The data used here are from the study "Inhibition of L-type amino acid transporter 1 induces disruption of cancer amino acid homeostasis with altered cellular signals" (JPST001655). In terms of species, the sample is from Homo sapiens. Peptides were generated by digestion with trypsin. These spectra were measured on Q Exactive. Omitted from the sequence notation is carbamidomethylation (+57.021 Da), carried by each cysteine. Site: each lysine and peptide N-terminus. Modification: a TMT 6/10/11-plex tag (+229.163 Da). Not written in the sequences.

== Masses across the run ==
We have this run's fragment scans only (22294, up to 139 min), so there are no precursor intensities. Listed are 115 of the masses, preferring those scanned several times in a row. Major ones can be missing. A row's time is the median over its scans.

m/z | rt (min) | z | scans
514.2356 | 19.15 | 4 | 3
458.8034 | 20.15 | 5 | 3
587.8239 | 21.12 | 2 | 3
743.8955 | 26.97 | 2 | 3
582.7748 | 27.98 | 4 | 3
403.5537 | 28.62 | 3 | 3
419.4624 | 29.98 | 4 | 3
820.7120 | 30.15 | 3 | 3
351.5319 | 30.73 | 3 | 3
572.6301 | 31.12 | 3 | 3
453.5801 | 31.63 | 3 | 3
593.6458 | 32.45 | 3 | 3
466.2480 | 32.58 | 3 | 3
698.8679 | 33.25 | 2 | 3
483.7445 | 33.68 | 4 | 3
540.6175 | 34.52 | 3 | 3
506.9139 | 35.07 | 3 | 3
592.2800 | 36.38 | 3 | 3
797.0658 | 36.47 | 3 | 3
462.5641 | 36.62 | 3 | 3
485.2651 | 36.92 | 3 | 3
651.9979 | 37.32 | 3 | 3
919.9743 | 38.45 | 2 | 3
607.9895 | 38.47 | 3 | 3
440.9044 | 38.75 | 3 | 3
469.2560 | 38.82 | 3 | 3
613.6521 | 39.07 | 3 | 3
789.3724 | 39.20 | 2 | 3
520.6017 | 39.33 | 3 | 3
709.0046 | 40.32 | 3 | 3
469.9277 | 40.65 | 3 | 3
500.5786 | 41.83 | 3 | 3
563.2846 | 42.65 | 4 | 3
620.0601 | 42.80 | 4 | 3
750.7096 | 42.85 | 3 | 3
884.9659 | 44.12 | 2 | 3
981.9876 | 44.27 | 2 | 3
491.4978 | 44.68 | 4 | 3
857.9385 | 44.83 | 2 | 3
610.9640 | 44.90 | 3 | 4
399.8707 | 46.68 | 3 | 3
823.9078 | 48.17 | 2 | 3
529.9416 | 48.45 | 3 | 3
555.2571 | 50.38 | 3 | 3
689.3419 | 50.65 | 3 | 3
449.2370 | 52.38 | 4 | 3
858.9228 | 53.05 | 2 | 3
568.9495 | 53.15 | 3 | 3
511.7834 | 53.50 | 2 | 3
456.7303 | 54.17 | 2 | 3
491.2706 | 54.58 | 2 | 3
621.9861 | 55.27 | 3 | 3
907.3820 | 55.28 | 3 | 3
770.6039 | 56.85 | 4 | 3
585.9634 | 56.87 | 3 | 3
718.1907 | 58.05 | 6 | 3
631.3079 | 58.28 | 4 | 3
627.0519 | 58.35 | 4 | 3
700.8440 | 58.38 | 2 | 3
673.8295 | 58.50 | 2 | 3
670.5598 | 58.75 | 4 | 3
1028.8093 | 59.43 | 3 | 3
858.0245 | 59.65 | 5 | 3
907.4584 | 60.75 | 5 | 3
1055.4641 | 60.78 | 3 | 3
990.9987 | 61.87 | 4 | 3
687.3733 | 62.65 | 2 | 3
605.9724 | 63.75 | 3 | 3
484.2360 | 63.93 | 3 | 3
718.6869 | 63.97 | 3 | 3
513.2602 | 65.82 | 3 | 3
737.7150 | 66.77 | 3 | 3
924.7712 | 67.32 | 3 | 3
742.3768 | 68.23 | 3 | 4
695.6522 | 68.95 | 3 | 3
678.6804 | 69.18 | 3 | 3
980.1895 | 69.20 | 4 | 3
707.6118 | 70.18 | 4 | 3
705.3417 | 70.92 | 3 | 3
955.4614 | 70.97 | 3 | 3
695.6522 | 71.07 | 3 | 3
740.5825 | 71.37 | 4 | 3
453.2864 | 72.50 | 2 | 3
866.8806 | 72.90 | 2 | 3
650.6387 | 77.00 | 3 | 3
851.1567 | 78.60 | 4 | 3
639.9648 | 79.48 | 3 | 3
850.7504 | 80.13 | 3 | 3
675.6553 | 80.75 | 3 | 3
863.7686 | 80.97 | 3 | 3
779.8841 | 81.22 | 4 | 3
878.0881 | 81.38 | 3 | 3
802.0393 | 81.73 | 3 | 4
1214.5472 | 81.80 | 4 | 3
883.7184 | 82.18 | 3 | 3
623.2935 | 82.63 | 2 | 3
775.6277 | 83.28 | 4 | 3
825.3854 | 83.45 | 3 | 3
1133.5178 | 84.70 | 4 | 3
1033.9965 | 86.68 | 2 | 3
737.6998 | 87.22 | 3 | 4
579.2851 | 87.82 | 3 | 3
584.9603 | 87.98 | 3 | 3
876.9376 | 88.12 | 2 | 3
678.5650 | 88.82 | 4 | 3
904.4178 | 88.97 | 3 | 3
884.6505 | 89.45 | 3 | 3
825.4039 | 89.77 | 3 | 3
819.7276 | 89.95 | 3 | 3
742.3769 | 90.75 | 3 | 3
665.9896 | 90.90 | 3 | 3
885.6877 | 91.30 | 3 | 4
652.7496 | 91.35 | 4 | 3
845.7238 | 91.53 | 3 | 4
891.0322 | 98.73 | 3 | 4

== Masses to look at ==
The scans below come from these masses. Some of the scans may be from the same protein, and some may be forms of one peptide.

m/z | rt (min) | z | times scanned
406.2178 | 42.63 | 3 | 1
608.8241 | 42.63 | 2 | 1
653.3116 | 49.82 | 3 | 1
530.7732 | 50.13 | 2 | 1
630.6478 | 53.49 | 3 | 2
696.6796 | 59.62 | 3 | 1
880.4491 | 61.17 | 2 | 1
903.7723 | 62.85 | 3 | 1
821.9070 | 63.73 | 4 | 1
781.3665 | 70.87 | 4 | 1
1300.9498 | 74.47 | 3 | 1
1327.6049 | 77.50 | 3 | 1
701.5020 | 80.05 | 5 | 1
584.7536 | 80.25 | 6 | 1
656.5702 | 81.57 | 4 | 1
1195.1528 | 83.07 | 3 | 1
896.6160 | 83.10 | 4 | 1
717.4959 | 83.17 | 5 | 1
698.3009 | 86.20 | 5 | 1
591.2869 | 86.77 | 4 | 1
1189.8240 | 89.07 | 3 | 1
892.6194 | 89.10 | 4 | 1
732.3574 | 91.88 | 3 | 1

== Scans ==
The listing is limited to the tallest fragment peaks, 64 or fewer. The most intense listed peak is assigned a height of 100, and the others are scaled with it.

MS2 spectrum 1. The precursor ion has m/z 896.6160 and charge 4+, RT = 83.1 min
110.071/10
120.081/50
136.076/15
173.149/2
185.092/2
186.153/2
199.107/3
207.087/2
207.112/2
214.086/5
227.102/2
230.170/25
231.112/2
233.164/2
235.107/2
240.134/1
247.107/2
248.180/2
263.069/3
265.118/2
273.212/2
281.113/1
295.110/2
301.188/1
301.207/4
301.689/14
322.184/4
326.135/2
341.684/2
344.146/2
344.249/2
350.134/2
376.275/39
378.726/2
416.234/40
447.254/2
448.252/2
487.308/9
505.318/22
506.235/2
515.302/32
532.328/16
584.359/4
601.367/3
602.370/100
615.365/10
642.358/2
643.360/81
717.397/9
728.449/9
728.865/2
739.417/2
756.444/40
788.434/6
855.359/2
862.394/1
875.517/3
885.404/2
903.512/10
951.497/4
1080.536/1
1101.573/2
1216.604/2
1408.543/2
Fragment ions:
376.275	y1 +K
505.318	y2 +E
602.370	y3 +P
301.689	y3++
717.397	y4 +D
788.434	y5 +A
951.497	y6 +Y
1080.536	y7 +E
301.207	b1 +A
416.234	b2 +D
515.302	b3 +V
643.360	b4 +Q
756.444	b5 +L
903.512	b6 +F
584.359	y3-H2O
728.865	y11-H3PO4++
739.417	b5-NH3
1101.573	b8-CH4SO
1216.604	b9-CH4SO
273.212	a1
487.308	a3
615.365	a4
728.449	a5
875.517	a6
199.107	int. PE-CO
207.112	int. YA-CO
227.102	int. PE
235.107	int. YA
263.069	int. M[Oxidation]D
295.110	int. FM[Oxidation]
350.134	int. YAD
110.071	immonium H
120.081	immonium F
136.076	immonium Y
230.170	cleaved tag
Rank 1: ADVQLFM[Oxidation]DDDS[Phospho]YS[Phospho]HHS[Phospho]GLEYADPEK - 45% / ADVQLFM[Oxidation]DDDS[Phospho]Y[Phospho]SHHS[Phospho]GLEYADPEK - 30% / ADVQLFM[Oxidation]DDDSY[Phospho]S[Phospho]HHS[Phospho]GLEYADPEK - 25%

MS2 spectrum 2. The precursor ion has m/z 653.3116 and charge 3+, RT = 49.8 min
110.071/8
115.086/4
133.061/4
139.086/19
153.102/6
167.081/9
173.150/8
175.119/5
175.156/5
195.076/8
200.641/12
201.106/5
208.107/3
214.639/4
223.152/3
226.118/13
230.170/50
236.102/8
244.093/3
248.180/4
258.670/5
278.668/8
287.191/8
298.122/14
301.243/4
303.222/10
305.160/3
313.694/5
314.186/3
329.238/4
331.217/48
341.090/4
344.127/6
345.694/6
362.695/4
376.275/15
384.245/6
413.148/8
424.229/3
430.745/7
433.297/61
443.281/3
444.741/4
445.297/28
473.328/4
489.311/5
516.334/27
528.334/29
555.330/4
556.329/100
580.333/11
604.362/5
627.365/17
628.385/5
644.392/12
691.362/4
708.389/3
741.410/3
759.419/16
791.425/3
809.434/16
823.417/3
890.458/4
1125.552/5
Fragment ions:
376.275	y1 +K
433.297	y2 +G
580.333	y3 +M[Oxidation]
708.389	y4 +Q
823.417	y5 +D
331.217	b1 +T
556.329	b3 +PQ
516.334	y3-CH4SO
644.392	y4-CH4SO
691.362	y4-NH3
759.419	y5-CH4SO
890.458	y6-CH4SO
809.434	b6-H3PO4
303.222	a1
528.334	a3
226.118	int. PQ
244.093	int. DQ
344.127	int. PMD
230.170	cleaved tag
Rank 1: TPQPSS[Phospho]PMDQM[Oxidation]GK - 75% / TPQPS[Phospho]SPMDQM[Oxidation]GK - 20%

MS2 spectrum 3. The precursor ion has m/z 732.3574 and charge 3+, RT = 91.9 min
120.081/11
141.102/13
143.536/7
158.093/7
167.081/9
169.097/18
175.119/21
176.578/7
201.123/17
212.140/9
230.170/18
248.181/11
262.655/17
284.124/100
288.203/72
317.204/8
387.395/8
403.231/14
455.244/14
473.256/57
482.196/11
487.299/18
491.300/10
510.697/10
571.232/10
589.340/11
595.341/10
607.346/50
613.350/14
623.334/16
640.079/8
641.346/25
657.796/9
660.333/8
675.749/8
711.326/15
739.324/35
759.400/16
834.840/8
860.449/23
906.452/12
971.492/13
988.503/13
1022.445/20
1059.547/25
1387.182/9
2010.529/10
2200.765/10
Fragment ions: none made
Rank 1: no confident match

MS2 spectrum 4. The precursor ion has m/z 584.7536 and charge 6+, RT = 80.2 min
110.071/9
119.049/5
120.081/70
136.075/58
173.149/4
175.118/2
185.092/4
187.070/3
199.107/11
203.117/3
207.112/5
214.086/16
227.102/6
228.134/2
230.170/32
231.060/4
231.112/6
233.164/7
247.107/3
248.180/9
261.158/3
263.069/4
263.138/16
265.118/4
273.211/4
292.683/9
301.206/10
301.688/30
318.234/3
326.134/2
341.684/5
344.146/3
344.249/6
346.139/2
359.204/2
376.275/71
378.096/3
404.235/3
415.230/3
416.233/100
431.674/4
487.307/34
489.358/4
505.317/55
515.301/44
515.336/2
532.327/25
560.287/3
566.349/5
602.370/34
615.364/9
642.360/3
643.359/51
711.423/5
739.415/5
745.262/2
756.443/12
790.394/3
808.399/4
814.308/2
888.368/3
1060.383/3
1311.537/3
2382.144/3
Fragment ions:
376.275	y1 +K
505.317	y2 +E
602.370	y3 +P
301.688	y3++
359.204	y4++ +D
301.206	b1 +A
416.233	b2 +D
515.301	b3 +V
643.359	b4 +Q
756.443	b5 +L
292.683	y3-H2O++
739.415	b5-NH3
273.211	a1
487.307	a3
615.364	a4
187.070	int. AD
199.107	int. PE-CO
227.102	int. PE
228.134	int. VQ
231.060	int. DD
233.164	int. LF-CO
261.158	int. LF
263.069	int. M[Oxidation]D
378.096	int. M[Oxidation]DD
110.071	immonium H
120.081	immonium F
136.075	immonium Y
230.170	cleaved tag
Rank 1: ADVQLFM[Oxidation]DDDS[Phospho]YSHHS[Phospho]GLEYADPEK - 15% / ADVQLFM[Oxidation]DDDSYS[Phospho]HHS[Phospho]GLEYADPEK - 10% / ADVQLFM[Oxidation]DDDSYSHHS[Phospho]GLEY[Phospho]ADPEK - 10% / ADVQLFM[Oxidation]DDDS[Phospho]YS[Phospho]HHSGLEYADPEK - 10% / another sequence or form - 55%

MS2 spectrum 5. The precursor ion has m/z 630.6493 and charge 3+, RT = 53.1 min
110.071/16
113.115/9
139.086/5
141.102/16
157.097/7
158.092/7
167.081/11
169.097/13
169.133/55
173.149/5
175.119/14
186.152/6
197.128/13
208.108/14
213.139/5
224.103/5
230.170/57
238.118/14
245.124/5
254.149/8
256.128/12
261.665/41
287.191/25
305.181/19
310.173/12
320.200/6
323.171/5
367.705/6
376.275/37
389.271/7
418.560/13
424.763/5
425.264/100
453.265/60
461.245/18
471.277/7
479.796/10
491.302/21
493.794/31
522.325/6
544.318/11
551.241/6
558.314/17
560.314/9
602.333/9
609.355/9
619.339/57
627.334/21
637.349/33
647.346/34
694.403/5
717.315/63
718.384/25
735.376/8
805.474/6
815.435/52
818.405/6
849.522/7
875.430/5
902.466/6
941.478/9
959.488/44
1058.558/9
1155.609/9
Fragment ions:
175.119	y1 +R
461.245	y4 +AQS
560.314	y5 +V
647.346	y6 +S
718.384	y7 +A
815.435	y8 +P
902.466	y9 +S
959.488	y10 +G
1058.558	y11 +V
1155.609	y12 +P
287.191	b1 +G
551.241	b3 +PS[Phospho]
158.092	y1-NH3
245.124	y2-NH3
941.478	y10-H2O
453.265	b3-H3PO4
637.349	b5-H3PO4
717.315	b5-H2O
238.118	int. SPA-H2O
254.149	int. PVG
256.128	int. SPA
230.170	cleaved tag
Rank 1: GPS[Phospho]PSPVGSPASVAQSR - 95% / GPSPS[Phospho]PVGSPASVAQSR - 5%

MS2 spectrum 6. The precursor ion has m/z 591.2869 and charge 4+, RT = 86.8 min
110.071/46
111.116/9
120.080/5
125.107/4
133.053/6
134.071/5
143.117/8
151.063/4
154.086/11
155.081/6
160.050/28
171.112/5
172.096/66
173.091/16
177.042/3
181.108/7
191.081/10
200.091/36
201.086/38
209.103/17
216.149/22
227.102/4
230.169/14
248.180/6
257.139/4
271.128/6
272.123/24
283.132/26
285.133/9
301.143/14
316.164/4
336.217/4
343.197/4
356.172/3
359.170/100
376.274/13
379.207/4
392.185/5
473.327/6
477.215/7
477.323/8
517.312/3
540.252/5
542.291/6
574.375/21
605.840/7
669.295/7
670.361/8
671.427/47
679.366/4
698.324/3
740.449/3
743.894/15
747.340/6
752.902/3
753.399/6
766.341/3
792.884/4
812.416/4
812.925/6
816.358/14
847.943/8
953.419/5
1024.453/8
Fragment ions: none made
Rank 1: unknown

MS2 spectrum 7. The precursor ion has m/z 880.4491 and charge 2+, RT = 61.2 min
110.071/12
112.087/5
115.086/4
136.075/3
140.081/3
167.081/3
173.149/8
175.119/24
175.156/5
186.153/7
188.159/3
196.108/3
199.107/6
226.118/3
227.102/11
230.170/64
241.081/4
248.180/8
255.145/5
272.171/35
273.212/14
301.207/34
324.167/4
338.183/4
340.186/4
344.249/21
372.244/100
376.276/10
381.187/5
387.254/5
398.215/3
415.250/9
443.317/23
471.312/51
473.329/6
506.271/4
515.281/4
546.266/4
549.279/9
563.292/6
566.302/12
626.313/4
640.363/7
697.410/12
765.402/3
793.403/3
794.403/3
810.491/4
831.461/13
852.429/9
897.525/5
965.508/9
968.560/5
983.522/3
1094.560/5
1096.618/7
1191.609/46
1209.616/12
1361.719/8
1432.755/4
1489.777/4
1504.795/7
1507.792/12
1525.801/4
Fragment ions:
175.119	y1 +R
272.171	y2 +P
301.207	b1 +A
372.244	b2 +A
471.312	b3 +V
697.410	b5 +PE
810.491	b6 +L
897.525	b7 +S
968.560	b8 +A
1096.618	b9 +Q
255.145	y2-NH3
398.215	y4-H3PO4
566.302	y6-H3PO4
765.402	y8-H3PO4
852.429	y9-H3PO4
965.508	y10-H3PO4
1094.560	y11-H3PO4
1191.609	y12-H3PO4
1361.719	y14-H3PO4
273.212	a1
344.249	a2
443.317	a3
831.461	precursor-H3PO4++
199.107	int. PE-CO
226.118	int. QP
227.102	int. PE
340.186	int. PEL
626.313	int. PELSAQ
112.087	immonium R-NH3
230.170	cleaved tag
Rank 1: AAVPELSAQPAGS[Phospho]PR - 99%

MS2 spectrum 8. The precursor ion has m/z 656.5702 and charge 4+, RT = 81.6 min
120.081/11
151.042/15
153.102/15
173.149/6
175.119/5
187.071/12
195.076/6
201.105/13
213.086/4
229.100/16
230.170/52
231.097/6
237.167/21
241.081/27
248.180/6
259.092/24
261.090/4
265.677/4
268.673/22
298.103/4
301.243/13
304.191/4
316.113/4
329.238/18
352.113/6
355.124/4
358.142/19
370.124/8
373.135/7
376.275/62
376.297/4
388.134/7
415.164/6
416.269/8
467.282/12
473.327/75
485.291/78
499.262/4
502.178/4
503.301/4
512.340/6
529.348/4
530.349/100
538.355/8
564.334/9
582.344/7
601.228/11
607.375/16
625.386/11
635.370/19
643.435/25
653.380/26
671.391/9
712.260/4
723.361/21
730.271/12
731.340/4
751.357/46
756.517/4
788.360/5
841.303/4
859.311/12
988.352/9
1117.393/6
Fragment ions:
376.275	y1 +K
473.327	y2 +P
237.167	y2++
530.349	y3 +G
265.677	y3++
643.435	y4 +L
756.517	y5 +L
329.238	b1 +V
416.269	b2 +S
751.357	b5 +S[Phospho]PA
512.340	y3-H2O
485.291	b3-H3PO4
582.344	b4-H3PO4
653.380	b5-H3PO4
301.243	a1
723.361	a5
187.071	int. EG
201.105	int. PM-CO
229.100	int. PM
231.097	int. EE-CO
241.081	int. EE-H2O
259.092	int. EE
261.090	int. ME
298.103	int. GEE-H2O
316.113	int. GEE
358.142	int. PME
370.124	int. EEE-H2O
373.135	int. EGGE
388.134	int. EEE
415.164	int. PMEG
601.228	int. PMEGGE
230.170	cleaved tag
Rank 1: VSS[Phospho]PAPMEGGEEEEELLGPK - 98%

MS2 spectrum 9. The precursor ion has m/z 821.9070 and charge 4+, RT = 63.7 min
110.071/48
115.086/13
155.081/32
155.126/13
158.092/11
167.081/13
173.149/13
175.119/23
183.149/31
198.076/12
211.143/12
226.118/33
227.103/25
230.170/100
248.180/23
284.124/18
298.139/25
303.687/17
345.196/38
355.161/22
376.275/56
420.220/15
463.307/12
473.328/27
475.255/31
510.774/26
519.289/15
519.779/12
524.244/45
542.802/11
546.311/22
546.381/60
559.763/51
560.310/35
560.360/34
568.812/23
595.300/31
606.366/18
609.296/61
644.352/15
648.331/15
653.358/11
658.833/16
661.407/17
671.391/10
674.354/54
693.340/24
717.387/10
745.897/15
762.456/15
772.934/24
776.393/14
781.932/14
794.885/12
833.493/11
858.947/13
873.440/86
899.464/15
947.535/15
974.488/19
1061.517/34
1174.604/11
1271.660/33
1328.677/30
Fragment ions:
175.119	y1 +R
420.220	y4 +SAS
519.289	y5 +V
648.331	y6 +E
776.393	y7 +Q
873.440	y8 +P
974.488	y9 +T
1061.517	y10 +S
1174.604	y11 +L
1271.660	y12 +P
1328.677	y13 +G
524.244	b6++
559.763	b7++ +A
609.296	b8++ +V
658.833	b9++ +V
794.885	b12++ +SQG
158.092	y1-NH3
606.366	b3-H3PO4
303.687	b3-H3PO4++
475.255	b6-H3PO4++
510.774	b7-H3PO4++
560.310	b8-H3PO4++
653.358	b10-H3PO4++
693.340	b10-H2O++
717.387	b11-H3PO4++
745.897	b12-H3PO4++
858.947	b14-H3PO4++
155.081	int. GP
183.149	int. PL-CO
211.143	int. PL
226.118	int. PQ
227.103	int. PE
284.124	int. GPE
298.139	int. PEA
355.161	int. PQE
110.071	immonium H
230.170	cleaved tag
Rank 1: RHT[Phospho]VEDAVVSQGPEAAGPLSTPQEVSASR - 99%

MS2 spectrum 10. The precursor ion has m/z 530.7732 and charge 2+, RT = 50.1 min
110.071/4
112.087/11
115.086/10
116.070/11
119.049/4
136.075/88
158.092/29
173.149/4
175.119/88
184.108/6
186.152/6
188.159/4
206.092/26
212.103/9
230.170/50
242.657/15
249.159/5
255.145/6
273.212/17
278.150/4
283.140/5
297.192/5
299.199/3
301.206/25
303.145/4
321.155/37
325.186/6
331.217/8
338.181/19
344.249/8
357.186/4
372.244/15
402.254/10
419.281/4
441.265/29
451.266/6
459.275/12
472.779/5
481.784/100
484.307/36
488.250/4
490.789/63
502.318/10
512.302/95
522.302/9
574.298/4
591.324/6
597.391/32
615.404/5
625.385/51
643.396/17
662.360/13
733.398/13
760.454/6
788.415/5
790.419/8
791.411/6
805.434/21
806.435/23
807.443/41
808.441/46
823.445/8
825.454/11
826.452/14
Fragment ions:
175.119	y1 +R
338.181	y2 +Y
451.266	y3 +I
522.302	y4 +A
301.206	b1 +A
372.244	b2 +A
158.092	y1-NH3
321.155	y2-NH3
591.324	y5-H3PO4
662.360	y6-H3PO4
441.265	b3-H3PO4
512.302	b4-H3PO4
625.385	b5-H3PO4
273.212	a1
344.249	a2
481.784	precursor-H3PO4++
112.087	immonium R-NH3
136.075	immonium Y
230.170	cleaved tag
Rank 1: AAS[Phospho]AIYR - 99%

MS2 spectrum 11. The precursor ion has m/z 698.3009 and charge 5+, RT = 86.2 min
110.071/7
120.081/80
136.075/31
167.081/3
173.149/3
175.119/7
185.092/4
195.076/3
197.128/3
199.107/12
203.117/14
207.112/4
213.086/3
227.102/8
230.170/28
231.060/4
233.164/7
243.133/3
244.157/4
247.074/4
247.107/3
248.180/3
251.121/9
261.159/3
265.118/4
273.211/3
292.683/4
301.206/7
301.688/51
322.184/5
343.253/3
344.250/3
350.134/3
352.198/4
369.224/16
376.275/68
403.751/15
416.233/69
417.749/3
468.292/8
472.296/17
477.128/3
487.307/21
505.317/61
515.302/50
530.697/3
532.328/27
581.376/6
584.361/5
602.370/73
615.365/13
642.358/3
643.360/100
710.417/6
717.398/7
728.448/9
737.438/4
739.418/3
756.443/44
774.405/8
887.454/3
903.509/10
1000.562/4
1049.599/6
Fragment ions:
376.275	y1 +K
505.317	y2 +E
602.370	y3 +P
301.688	y3++
717.398	y4 +D
301.206	b1 +A
416.233	b2 +D
515.302	b3 +V
643.360	b4 +Q
756.443	b5 +L
903.509	b6 +F
244.157	y2-H2O++
584.361	y3-H2O
292.683	y3-H2O++
739.418	b5-NH3
273.211	a1
487.307	a3
615.365	a4
728.448	a5
185.092	int. DP-CO
199.107	int. PE-CO
213.086	int. DP
227.102	int. PE
231.060	int. DD
233.164	int. LF-CO
243.133	int. LE
247.074	int. MD
261.159	int. LF
477.128	int. MDDD
110.071	immonium H
120.081	immonium F
136.075	immonium Y
230.170	cleaved tag
Rank 1: ADVQLFMDDDSYSHHS[Phospho]GLEY[Phospho]ADPEK - 15% / ADVQLFMDDDS[Phospho]YSHHS[Phospho]GLEYADPEK - 10% / ADVQLFMDDDSYS[Phospho]HHS[Phospho]GLEYADPEK - 10% / ADVQLFMDDDS[Phospho]YSHHSGLEY[Phospho]ADPEK - 10% / another sequence or form - 55%

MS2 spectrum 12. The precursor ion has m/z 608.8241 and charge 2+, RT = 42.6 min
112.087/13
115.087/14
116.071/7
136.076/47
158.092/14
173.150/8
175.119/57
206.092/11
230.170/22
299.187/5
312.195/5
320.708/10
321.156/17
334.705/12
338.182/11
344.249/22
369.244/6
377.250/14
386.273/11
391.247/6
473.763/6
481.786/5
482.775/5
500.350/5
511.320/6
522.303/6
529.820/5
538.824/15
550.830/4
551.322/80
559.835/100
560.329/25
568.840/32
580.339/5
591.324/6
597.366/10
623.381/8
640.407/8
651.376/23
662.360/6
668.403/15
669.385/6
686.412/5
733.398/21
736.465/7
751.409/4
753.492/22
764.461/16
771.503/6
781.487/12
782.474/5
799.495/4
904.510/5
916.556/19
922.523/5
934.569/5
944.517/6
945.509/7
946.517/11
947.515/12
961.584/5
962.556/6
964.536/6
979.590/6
Compared with scan 10, this peptide measures about 156.10 Da heavier. The peaks in common include that scan's y1, y2 and y4.
Fragment ions:
175.119	y1 +R
338.182	y2 +Y
522.303	y4 +AI
386.273	b1 +R
158.092	y1-NH3
321.156	y2-NH3
591.324	y5-H3PO4
662.360	y6-H3PO4
733.398	y7-H3PO4
511.320	b3-NH3
597.366	b4-H3PO4
299.187	b4-H3PO4++
668.403	b5-H3PO4
334.705	b5-H3PO4++
781.487	b6-H3PO4
391.247	b6-H3PO4++
500.350	a3
559.835	precursor-H3PO4++
112.087	immonium R-NH3
136.076	immonium Y
230.170	cleaved tag
Rank 1: RAAS[Phospho]AIYR - 99%

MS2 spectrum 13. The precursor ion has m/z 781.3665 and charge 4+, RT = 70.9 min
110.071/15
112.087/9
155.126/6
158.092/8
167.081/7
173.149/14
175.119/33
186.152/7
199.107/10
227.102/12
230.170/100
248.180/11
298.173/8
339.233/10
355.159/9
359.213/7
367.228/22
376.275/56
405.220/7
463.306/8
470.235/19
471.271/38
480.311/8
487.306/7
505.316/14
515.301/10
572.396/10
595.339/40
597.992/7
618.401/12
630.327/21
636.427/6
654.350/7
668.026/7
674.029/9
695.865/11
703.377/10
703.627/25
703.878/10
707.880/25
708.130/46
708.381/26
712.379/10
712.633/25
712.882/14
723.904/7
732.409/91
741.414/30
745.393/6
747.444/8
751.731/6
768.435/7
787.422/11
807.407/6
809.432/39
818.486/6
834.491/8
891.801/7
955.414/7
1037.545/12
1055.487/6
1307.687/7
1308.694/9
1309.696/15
Fragment ions:
175.119	y1 +R
367.228	b1 +H
480.311	b2 +L
595.339	b3 +D
298.173	b3++
809.432	b5 +VD
405.220	b5++
1037.545	b7 +LD
158.092	y1-NH3
470.235	y4-H3PO4
471.271	y6-H3PO4++
695.865	b10-H3PO4++
339.233	a1
110.071	immonium H
112.087	immonium R-NH3
230.170	cleaved tag
Rank 1: HLDVDLDRQS[Phospho]LSS[Phospho]IDKNPS[Phospho]ER - 50% / HLDVDLDRQS[Phospho]LS[Phospho]SIDKNPS[Phospho]ER - 25% / HLDVDLDRQSLS[Phospho]S[Phospho]IDKNPS[Phospho]ER - 5% / another sequence or form - 20%

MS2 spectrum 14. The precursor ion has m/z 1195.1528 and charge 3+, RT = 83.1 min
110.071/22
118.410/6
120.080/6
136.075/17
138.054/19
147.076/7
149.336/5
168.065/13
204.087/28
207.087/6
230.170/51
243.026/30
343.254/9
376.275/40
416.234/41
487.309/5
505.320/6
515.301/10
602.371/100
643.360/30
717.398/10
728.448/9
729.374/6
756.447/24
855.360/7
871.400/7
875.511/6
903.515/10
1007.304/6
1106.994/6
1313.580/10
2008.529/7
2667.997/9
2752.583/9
Fragment ions:
376.275	y1 +K
505.320	y2 +E
602.371	y3 +P
717.398	y4 +D
416.234	b2 +AD
515.301	b3 +V
643.360	b4 +Q
756.447	b5 +L
903.515	b6 +F
487.309	a3
728.448	a5
110.071	immonium H
120.080	immonium F
136.075	immonium Y
230.170	cleaved tag
Rank 1: ADVQLFM[Oxidation]DDDS[Phospho]YS[Phospho]HHS[Phospho]GLEYADPEK - 15% / ADVQLFM[Oxidation]DDDS[Phospho]YSHHS[Phospho]GLEY[Phospho]ADPEK - 15% / ADVQLFM[Oxidation]DDDS[Phospho]YS[Phospho]HHSGLEY[Phospho]ADPEK - 10% / ADVQLFM[Oxidation]DDDSYS[Phospho]HHS[Phospho]GLEY[Phospho]ADPEK - 10% / another sequence or form - 50%

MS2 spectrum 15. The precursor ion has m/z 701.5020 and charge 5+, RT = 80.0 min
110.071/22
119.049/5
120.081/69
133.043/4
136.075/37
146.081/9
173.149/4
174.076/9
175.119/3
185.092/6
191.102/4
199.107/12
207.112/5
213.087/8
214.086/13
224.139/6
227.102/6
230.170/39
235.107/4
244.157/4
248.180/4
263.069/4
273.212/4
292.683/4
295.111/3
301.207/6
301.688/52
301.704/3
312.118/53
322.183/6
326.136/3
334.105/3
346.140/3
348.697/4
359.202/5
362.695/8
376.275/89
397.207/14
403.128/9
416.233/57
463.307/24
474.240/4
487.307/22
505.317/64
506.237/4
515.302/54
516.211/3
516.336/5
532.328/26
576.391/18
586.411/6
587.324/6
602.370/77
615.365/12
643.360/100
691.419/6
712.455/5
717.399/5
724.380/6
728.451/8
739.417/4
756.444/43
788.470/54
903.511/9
Fragment ions:
376.275	y1 +K
505.317	y2 +E
602.370	y3 +P
301.688	y3++
717.399	y4 +D
359.202	y4++
301.207	b1 +A
416.233	b2 +D
515.302	b3 +V
643.360	b4 +Q
756.444	b5 +L
903.511	b6 +F
244.157	y2-H2O++
292.683	y3-H2O++
739.417	b5-NH3
273.212	a1
487.307	a3
615.365	a4
728.451	a5
185.092	int. DP-CO
199.107	int. PE-CO
213.087	int. DP
227.102	int. PE
263.069	int. M[Oxidation]D
295.111	int. FM[Oxidation]
110.071	immonium H
120.081	immonium F
136.075	immonium Y
230.170	cleaved tag
Rank 1: ADVQLFM[Oxidation]DDDSYSHHS[Phospho]GLEY[Phospho]ADPEK - 15% / ADVQLFM[Oxidation]DDDS[Phospho]YSHHSGLEY[Phospho]ADPEK - 15% / ADVQLFM[Oxidation]DDDS[Phospho]YSHHS[Phospho]GLEYADPEK - 10% / ADVQLFM[Oxidation]DDDSYS[Phospho]HHSGLEY[Phospho]ADPEK - 10% / another sequence or form - 50%

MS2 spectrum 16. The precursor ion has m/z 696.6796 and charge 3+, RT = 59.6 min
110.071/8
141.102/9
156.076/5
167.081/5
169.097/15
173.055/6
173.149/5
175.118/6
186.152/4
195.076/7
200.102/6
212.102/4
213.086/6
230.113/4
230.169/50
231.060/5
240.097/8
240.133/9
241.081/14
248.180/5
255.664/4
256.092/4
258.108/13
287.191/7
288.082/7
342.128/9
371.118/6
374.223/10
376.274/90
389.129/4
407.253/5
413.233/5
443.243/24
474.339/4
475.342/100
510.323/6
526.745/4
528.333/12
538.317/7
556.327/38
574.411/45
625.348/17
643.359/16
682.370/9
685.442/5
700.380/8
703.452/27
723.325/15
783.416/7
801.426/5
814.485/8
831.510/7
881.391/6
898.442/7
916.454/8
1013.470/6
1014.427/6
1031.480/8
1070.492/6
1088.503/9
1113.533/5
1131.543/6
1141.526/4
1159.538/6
Fragment ions:
376.274	y1 +K
475.342	y2 +V
574.411	y3 +V
703.452	y4 +E
831.510	y5 +Q
287.191	b1 +G
374.223	b2 +S
1014.427	b8
685.442	y4-H2O
814.485	y5-NH3
407.253	y5-H2O++
443.243	b3-H3PO4
556.327	b4-H3PO4
643.359	b5-H3PO4
723.325	b5-H2O
700.380	b6-H3PO4
801.426	b7-H3PO4
881.391	b7-H2O
916.454	b8-H3PO4
1031.480	b9-H3PO4
1088.503	b10-H3PO4
1159.538	b11-H3PO4
173.055	int. DG
200.102	int. AQ
230.113	int. QE-CO
231.060	int. DD
240.097	int. QE-H2O
258.108	int. QE
288.082	int. DDG
389.129	int. GTDD
230.169	cleaved tag
Rank 1: GSS[Phospho]LSGTDDGAQEVVK - 95%

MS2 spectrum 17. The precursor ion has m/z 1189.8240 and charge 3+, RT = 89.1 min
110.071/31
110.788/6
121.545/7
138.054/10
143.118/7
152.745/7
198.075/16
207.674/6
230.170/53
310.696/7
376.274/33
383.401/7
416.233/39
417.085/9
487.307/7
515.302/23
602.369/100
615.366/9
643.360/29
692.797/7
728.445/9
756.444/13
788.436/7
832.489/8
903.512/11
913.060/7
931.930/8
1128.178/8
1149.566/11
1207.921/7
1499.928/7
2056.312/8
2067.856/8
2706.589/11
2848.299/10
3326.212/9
Fragment ions:
376.274	y1 +K
602.369	y3 +PE
788.436	y5 +AD
416.233	b2 +AD
515.302	b3 +V
643.360	b4 +Q
756.444	b5 +L
903.512	b6 +F
1149.566	b8 +MD
487.307	a3
615.366	a4
728.445	a5
110.071	immonium H
230.170	cleaved tag
Rank 1: ADVQLFMDDDS[Phospho]YS[Phospho]HHS[Phospho]GLEYADPEK - 15% / ADVQLFMDDDS[Phospho]YSHHS[Phospho]GLEY[Phospho]ADPEK - 15% / ADVQLFMDDDSYS[Phospho]HHS[Phospho]GLEY[Phospho]ADPEK - 10% / ADVQLFMDDDS[Phospho]YS[Phospho]HHSGLEY[Phospho]ADPEK - 10% / another sequence or form - 50%

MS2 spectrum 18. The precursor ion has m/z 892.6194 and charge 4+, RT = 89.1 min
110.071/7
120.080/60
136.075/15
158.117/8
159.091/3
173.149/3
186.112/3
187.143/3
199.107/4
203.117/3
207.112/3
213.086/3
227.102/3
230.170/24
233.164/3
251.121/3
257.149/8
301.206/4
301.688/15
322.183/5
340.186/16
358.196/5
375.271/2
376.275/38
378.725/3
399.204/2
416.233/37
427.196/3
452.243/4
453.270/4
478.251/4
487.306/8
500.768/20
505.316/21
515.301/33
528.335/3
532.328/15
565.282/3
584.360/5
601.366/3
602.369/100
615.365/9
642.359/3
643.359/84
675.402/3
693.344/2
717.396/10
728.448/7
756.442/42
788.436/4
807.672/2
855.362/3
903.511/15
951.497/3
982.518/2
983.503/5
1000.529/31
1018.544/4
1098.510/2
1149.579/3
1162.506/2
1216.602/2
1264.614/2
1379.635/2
Fragment ions:
376.275	y1 +K
505.316	y2 +E
602.369	y3 +P
301.688	y3++
717.396	y4 +D
788.436	y5 +A
951.497	y6 +Y
301.206	b1 +A
416.233	b2 +D
515.301	b3 +V
643.359	b4 +Q
756.442	b5 +L
903.511	b6 +F
1149.579	b8 +MD
1264.614	b9 +D
1379.635	b10 +D
584.360	y3-H2O
487.306	a3
615.365	a4
728.448	a5
199.107	int. PE-CO
213.086	int. DP
227.102	int. PE
110.071	immonium H
120.080	immonium F
136.075	immonium Y
230.170	cleaved tag
Rank 1: ADVQLFMDDDS[Phospho]YS[Phospho]HHS[Phospho]GLEYADPEK - 30% / ADVQLFMDDDS[Phospho]Y[Phospho]SHHS[Phospho]GLEYADPEK - 20% / ADVQLFMDDDSY[Phospho]S[Phospho]HHS[Phospho]GLEYADPEK - 20% / ADVQLFMDDDS[Phospho]Y[Phospho]S[Phospho]HHSGLEYADPEK - 15%

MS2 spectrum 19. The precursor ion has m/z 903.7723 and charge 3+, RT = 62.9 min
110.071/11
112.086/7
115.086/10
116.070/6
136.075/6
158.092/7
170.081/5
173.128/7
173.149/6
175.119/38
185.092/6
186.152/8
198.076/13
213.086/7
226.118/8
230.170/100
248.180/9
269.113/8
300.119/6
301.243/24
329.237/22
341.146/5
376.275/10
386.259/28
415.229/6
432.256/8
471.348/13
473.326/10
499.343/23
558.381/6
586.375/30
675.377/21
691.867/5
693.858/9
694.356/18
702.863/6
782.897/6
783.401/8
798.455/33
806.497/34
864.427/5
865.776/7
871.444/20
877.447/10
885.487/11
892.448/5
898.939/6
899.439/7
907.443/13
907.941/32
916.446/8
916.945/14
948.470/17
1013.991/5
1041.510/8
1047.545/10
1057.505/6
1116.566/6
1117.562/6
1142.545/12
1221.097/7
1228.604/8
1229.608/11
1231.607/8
Fragment ions:
175.119	y1 +R
432.256	y4 +GSI
675.377	y7 +GSV
948.470	y10 +GSE
1047.545	y11 +V
329.237	b1 +V
386.259	b2 +G
499.343	b3 +L
586.375	b4 +S
798.455	b6 +PD
885.487	b7 +S
158.092	y1-NH3
415.229	y4-NH3
1116.566	y12-H3PO4
693.858	y14-H3PO4++
907.443	y19-H3PO4++
782.897	b14-H3PO4++
301.243	a1
471.348	a3
558.381	a4
226.118	int. PAG
300.119	int. SPD
341.146	int. PAGD
112.086	immonium R-NH3
230.170	cleaved tag
783.401	b14-H3PO4++ isotope
1117.562	y12-H3PO4 isotope
Rank 1: VGLSPDSPAGDRNS[Phospho]VGSEGSVGSIR - 95%

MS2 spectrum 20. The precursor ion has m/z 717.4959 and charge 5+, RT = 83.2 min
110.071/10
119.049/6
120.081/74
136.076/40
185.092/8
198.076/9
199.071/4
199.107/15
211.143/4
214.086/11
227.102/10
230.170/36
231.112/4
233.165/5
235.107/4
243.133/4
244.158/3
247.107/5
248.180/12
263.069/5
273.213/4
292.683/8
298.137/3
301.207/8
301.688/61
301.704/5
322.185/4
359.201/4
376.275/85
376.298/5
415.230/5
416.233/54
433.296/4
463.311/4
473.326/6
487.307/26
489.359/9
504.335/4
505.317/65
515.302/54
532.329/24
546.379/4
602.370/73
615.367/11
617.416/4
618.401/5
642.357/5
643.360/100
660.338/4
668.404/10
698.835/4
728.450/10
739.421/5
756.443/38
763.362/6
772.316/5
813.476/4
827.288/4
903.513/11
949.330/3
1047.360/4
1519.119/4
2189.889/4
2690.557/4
Fragment ions:
376.275	y1 +K
505.317	y2 +E
602.370	y3 +P
301.688	y3++
359.201	y4++ +D
301.207	b1 +A
416.233	b2 +D
515.302	b3 +V
643.360	b4 +Q
756.443	b5 +L
903.513	b6 +F
244.158	y2-H2O++
292.683	y3-H2O++
660.338	y10-H3PO4++
739.421	b5-NH3
273.213	a1
487.307	a3
615.367	a4
728.450	a5
199.107	int. PE-CO
227.102	int. PE
235.107	int. YA
243.133	int. LE
263.069	int. M[Oxidation]D
110.071	immonium H
120.081	immonium F
136.076	immonium Y
230.170	cleaved tag
Rank 1: ADVQLFM[Oxidation]DDDS[Phospho]YS[Phospho]HHS[Phospho]GLEYADPEK - 15% / ADVQLFM[Oxidation]DDDS[Phospho]YSHHS[Phospho]GLEY[Phospho]ADPEK - 10% / ADVQLFM[Oxidation]DDDSYS[Phospho]HHS[Phospho]GLEY[Phospho]ADPEK - 10% / ADVQLFM[Oxidation]DDDS[Phospho]YS[Phospho]HHSGLEY[Phospho]ADPEK - 10% / another sequence or form - 55%

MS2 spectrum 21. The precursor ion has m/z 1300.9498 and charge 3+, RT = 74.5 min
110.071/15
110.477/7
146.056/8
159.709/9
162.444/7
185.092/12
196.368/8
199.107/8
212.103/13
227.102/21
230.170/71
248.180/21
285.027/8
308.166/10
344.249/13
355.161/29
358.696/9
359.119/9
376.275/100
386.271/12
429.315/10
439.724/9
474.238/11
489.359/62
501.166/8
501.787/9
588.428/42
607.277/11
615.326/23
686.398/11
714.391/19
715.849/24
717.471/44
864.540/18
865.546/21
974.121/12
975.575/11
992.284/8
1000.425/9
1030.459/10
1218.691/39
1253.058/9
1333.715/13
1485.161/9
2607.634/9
Fragment ions:
376.275	y1 +K
489.359	y2 +I
588.428	y3 +V
717.471	y4 +E
864.540	y5 +F
1218.691	y8 +PEQ
1333.715	y9 +D
386.271	b1 +R
975.575	y6-NH3
615.326	b3-H3PO4
308.166	b3-H3PO4++
714.391	b4-H3PO4
199.107	int. PE-CO
227.102	int. PE
355.161	int. PEQ
359.119	int. QDD
230.170	cleaved tag
Rank 1: RCS[Phospho]VTSM[Oxidation]ESTVSSGTQTTVQDDPEQFEVIK - 60% / RCSVTSM[Oxidation]ESTVSS[Phospho]GTQTTVQDDPEQFEVIK - 5% / another sequence or form - 35%

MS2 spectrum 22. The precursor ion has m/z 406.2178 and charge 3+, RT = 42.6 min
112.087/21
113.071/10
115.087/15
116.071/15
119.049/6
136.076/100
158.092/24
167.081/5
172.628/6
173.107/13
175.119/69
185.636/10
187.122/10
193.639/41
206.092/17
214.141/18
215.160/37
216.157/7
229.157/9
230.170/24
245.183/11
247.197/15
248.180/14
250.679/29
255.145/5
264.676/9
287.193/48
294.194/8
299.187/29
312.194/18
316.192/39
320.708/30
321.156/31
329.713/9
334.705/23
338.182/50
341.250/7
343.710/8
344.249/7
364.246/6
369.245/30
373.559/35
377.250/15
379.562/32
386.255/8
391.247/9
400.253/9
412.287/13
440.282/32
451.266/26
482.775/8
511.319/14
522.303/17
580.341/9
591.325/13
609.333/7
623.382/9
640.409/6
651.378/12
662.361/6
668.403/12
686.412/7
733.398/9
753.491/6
The same neutral mass as scan 12, in a different charge state and at about the same time. Shared peaks include that scan's y1, y2 and y4.
Fragment ions:
175.119	y1 +R
338.182	y2 +Y
451.266	y3 +I
522.303	y4 +A
193.639	b1++ +R
229.157	b2++ +A
264.676	b3++ +A
158.092	y1-NH3
321.156	y2-NH3
591.325	y5-H3PO4
662.361	y6-H3PO4
733.398	y7-H3PO4
440.282	b2-NH3
511.319	b3-NH3
299.187	b4-H3PO4++
668.403	b5-H3PO4
334.705	b5-H3PO4++
391.247	b6-H3PO4++
373.559	precursor-H3PO4+++
112.087	immonium R-NH3
136.076	immonium Y
230.170	cleaved tag
Rank 1: RAAS[Phospho]AIYR - 99%

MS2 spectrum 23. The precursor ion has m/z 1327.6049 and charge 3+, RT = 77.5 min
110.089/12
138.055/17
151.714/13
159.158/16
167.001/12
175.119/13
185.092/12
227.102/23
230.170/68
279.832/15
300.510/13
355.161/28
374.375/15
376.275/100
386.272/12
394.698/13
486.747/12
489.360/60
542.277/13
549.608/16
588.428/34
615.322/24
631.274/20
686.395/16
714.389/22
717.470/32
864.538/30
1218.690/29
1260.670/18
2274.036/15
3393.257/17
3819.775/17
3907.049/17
Fragment ions:
376.275	y1 +K
489.360	y2 +I
588.428	y3 +V
717.470	y4 +E
864.538	y5 +F
1218.690	y8 +PEQ
386.272	b1 +R
615.322	b3-H3PO4
714.389	b4-H3PO4
227.102	int. PE
355.161	int. PEQ
631.274	int. PEQFE
230.170	cleaved tag
Rank 1: RCS[Phospho]VTSM[Oxidation]ESTVSS[Phospho]GTQTTVQDDPEQFEVIK - 10% / RCS[Phospho]VTSM[Oxidation]ESTVS[Phospho]SGTQTTVQDDPEQFEVIK - 10% / RCS[Phospho]VTSM[Oxidation]ESTVSSGTQTT[Phospho]VQDDPEQFEVIK - 5% / RCS[Phospho]VTSM[Oxidation]ESTVSSGTQT[Phospho]TVQDDPEQFEVIK - 5% / another sequence or form - 70%

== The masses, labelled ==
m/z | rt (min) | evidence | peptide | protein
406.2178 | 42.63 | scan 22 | RAAS[Phospho]AIYR | RALY
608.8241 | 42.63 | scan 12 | RAAS[Phospho]AIYR | RALY
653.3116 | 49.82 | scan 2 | TPQPSS[Phospho]PMDQM[Oxidation]GK (site uncertain) | ARID1A
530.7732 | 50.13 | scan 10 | AAS[Phospho]AIYR | RALY
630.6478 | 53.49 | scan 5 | GPS[Phospho]PSPVGSPASVAQSR (site uncertain) | ARID1A
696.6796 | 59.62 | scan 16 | GSS[Phospho]LSGTDDGAQEVVK | ARFGEF2
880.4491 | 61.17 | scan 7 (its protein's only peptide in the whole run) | AAVPELSAQPAGS[Phospho]PR | WTIP (rests on one peptide)
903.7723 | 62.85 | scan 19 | VGLSPDSPAGDRNS[Phospho]VGSEGSVGSIR | CASKIN2
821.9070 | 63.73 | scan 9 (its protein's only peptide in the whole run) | RHT[Phospho]VEDAVVSQGPEAAGPLSTPQEVSASR | ANKRD27 (rests on one peptide)
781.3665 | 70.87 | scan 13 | HLDVDLDRQS[Phospho]LSS[Phospho]IDKNPS[Phospho]ER (only a guess) | ARFGEF2, if the peptide is right
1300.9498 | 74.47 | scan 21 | RCS[Phospho]VTSM[Oxidation]ESTVSSGTQTTVQDDPEQFEVIK (uncertain) | ARFGEF2, if the peptide is right
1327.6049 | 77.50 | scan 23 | RCS[Phospho]VTSM[Oxidation]ESTVSS[Phospho]GTQTTVQDDPEQFEVIK (only a guess) | ARFGEF2, if the peptide is right
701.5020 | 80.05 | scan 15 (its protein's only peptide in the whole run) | ADVQLFM[Oxidation]DDDSYSHHS[Phospho]GLEY[Phospho]ADPEK (only a guess) | CAV2, if the peptide is right (rests on one peptide)
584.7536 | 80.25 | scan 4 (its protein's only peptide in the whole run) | ADVQLFM[Oxidation]DDDS[Phospho]YSHHS[Phospho]GLEYADPEK (only a guess) | CAV2, if the peptide is right (rests on one peptide)
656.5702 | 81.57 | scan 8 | VSS[Phospho]PAPMEGGEEEEELLGPK | ARID1A
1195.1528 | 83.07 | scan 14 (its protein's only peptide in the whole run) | ADVQLFM[Oxidation]DDDS[Phospho]YS[Phospho]HHS[Phospho]GLEYADPEK (only a guess) | CAV2, if the peptide is right (rests on one peptide)
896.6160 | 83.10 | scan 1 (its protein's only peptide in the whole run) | ADVQLFM[Oxidation]DDDS[Phospho]YS[Phospho]HHS[Phospho]GLEYADPEK (site uncertain) | CAV2 (rests on one peptide)
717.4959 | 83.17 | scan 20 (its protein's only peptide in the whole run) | ADVQLFM[Oxidation]DDDS[Phospho]YS[Phospho]HHS[Phospho]GLEYADPEK (only a guess) | CAV2, if the peptide is right (rests on one peptide)
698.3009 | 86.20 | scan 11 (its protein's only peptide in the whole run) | ADVQLFMDDDSYSHHS[Phospho]GLEY[Phospho]ADPEK (only a guess) | CAV2, if the peptide is right (rests on one peptide)
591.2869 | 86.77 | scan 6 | not assigned | -
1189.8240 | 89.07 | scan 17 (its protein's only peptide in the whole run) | ADVQLFMDDDS[Phospho]YS[Phospho]HHS[Phospho]GLEYADPEK (only a guess) | CAV2, if the peptide is right (rests on one peptide)
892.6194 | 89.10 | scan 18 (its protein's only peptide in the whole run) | ADVQLFMDDDS[Phospho]YS[Phospho]HHS[Phospho]GLEYADPEK (site uncertain) | CAV2 (rests on one peptide)
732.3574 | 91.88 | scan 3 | not assigned | -

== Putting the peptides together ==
- Scans 2, 5 and 8: 3 peptides of AT-rich interactive domain-containing protein 1A (ARID1A, O14497). These scans cover residues 377-389, 694-710 and 1753-1772 of its 2285 residues.
- Scans 10, 12 and 22: 2 peptides of Isoform 1 of RNA-binding protein Raly (RALY, Q9UKM9-2). These scans cover residues 103-110 of its 290 residues.